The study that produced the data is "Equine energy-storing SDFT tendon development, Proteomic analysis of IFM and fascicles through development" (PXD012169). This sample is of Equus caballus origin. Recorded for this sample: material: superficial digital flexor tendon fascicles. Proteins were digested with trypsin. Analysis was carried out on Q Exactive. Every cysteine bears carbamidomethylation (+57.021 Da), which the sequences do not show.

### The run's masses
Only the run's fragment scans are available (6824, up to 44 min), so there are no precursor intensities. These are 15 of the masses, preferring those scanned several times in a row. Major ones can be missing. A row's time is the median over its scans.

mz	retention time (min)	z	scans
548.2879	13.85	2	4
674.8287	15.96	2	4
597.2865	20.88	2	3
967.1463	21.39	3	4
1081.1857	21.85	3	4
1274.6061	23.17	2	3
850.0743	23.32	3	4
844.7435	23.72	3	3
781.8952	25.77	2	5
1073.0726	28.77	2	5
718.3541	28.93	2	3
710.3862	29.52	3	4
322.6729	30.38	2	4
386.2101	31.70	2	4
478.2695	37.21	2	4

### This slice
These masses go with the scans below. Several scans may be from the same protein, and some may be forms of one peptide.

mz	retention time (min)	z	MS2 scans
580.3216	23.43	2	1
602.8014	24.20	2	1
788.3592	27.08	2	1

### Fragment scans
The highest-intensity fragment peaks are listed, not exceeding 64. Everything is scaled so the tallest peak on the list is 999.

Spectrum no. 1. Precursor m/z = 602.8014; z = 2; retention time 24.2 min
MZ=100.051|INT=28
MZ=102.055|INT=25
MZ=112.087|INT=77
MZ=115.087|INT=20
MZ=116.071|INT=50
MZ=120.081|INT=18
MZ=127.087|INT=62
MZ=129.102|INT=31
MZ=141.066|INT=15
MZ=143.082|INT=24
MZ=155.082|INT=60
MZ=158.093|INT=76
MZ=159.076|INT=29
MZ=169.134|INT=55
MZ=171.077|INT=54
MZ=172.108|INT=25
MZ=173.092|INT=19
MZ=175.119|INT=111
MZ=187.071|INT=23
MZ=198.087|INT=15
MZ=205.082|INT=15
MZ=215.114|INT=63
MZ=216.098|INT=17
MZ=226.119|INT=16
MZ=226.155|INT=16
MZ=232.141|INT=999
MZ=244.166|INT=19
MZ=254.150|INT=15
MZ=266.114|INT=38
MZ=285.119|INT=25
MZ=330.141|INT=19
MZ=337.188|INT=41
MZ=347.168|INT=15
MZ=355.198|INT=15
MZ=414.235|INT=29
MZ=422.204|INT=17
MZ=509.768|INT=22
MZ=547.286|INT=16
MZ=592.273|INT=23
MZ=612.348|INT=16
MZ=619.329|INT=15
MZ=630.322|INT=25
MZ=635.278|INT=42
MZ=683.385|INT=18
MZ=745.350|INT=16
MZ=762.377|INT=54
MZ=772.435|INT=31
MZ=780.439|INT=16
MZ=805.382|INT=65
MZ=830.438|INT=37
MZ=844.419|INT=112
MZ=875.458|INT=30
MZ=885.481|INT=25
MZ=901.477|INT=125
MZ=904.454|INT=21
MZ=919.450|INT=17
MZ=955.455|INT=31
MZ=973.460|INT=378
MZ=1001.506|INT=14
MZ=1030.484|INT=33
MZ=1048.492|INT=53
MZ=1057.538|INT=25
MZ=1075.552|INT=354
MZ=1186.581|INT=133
Best match: none found

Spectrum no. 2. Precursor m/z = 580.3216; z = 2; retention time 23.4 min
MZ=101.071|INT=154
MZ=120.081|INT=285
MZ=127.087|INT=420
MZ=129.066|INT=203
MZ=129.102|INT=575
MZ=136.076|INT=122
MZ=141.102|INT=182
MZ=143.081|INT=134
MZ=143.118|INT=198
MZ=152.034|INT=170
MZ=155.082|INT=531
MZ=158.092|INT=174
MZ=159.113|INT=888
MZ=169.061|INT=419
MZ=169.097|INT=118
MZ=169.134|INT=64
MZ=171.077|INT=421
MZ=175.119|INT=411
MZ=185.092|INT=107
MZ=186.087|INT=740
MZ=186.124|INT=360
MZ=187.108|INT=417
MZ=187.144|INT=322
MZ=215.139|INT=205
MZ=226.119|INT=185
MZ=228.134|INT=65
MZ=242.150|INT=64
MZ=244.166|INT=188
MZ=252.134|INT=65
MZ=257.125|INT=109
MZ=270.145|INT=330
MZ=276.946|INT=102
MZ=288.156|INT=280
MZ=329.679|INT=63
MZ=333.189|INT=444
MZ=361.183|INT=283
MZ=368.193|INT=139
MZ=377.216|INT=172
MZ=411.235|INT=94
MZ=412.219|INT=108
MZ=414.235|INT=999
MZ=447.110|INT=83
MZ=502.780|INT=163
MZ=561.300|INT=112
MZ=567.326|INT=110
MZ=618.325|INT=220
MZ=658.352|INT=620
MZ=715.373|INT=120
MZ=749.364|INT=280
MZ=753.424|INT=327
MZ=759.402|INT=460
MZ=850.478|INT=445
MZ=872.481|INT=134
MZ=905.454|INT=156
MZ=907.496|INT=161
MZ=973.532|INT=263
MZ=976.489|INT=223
Best match: SVTITPLDTGR
Estimated probability: 99%
From: Tenascin XB (TNXB, A0A9L0RCA7)
Marked peaks:
158.092 → y1-17
159.113 → a2
169.097 → b2-18
175.119 → y1
187.108 → b2
270.145 → b3-18
288.156 → b3
329.679 → y6^2+
333.189 → y3
561.300 → y5
658.352 → y6
759.402 → y7
872.481 → y8
973.532 → y9

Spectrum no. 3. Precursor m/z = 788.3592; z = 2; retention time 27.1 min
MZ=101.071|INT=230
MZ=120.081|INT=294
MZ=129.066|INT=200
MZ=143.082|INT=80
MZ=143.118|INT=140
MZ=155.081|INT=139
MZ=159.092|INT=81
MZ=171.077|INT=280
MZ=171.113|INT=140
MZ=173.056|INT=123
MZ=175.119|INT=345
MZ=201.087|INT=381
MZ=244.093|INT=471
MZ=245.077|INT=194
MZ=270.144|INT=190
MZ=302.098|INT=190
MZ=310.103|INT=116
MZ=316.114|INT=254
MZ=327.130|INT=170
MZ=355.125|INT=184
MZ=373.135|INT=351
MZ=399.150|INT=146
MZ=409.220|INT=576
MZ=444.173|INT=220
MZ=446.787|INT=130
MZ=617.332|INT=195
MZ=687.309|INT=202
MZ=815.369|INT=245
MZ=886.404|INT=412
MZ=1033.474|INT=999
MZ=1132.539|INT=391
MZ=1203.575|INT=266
Best match: AGDEAVFAQYDSFR
Estimated probability: 99%
From: Tenascin XB (TNXB, A0A9L0RCA7)
Marked peaks:
101.071 → a2
120.081 → immonium F
129.066 → b2
143.118 → int AV-28
171.113 → int AV
173.056 → int GD
175.119 → y1
201.087 → int EA
244.093 → b3
245.077 → int DE
302.098 → int GDE
316.114 → int DEA
355.125 → b4-18
373.135 → b4
409.220 → y3
444.173 → b5
687.309 → y5
815.369 → y6
886.404 → y7
1033.474 → y8
1132.539 → y9
1203.575 → y10

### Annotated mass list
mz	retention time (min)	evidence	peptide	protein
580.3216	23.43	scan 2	SVTITPLDTGR	TNXB
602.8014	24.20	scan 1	unassigned	-
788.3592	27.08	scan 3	AGDEAVFAQYDSFR	TNXB

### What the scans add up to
- Scans 2 and 3: 2 peptides of Tenascin XB (TNXB, A0A9L0RCA7). These scans cover residues 2005-2015 and 4354-4367 of its 4474 residues.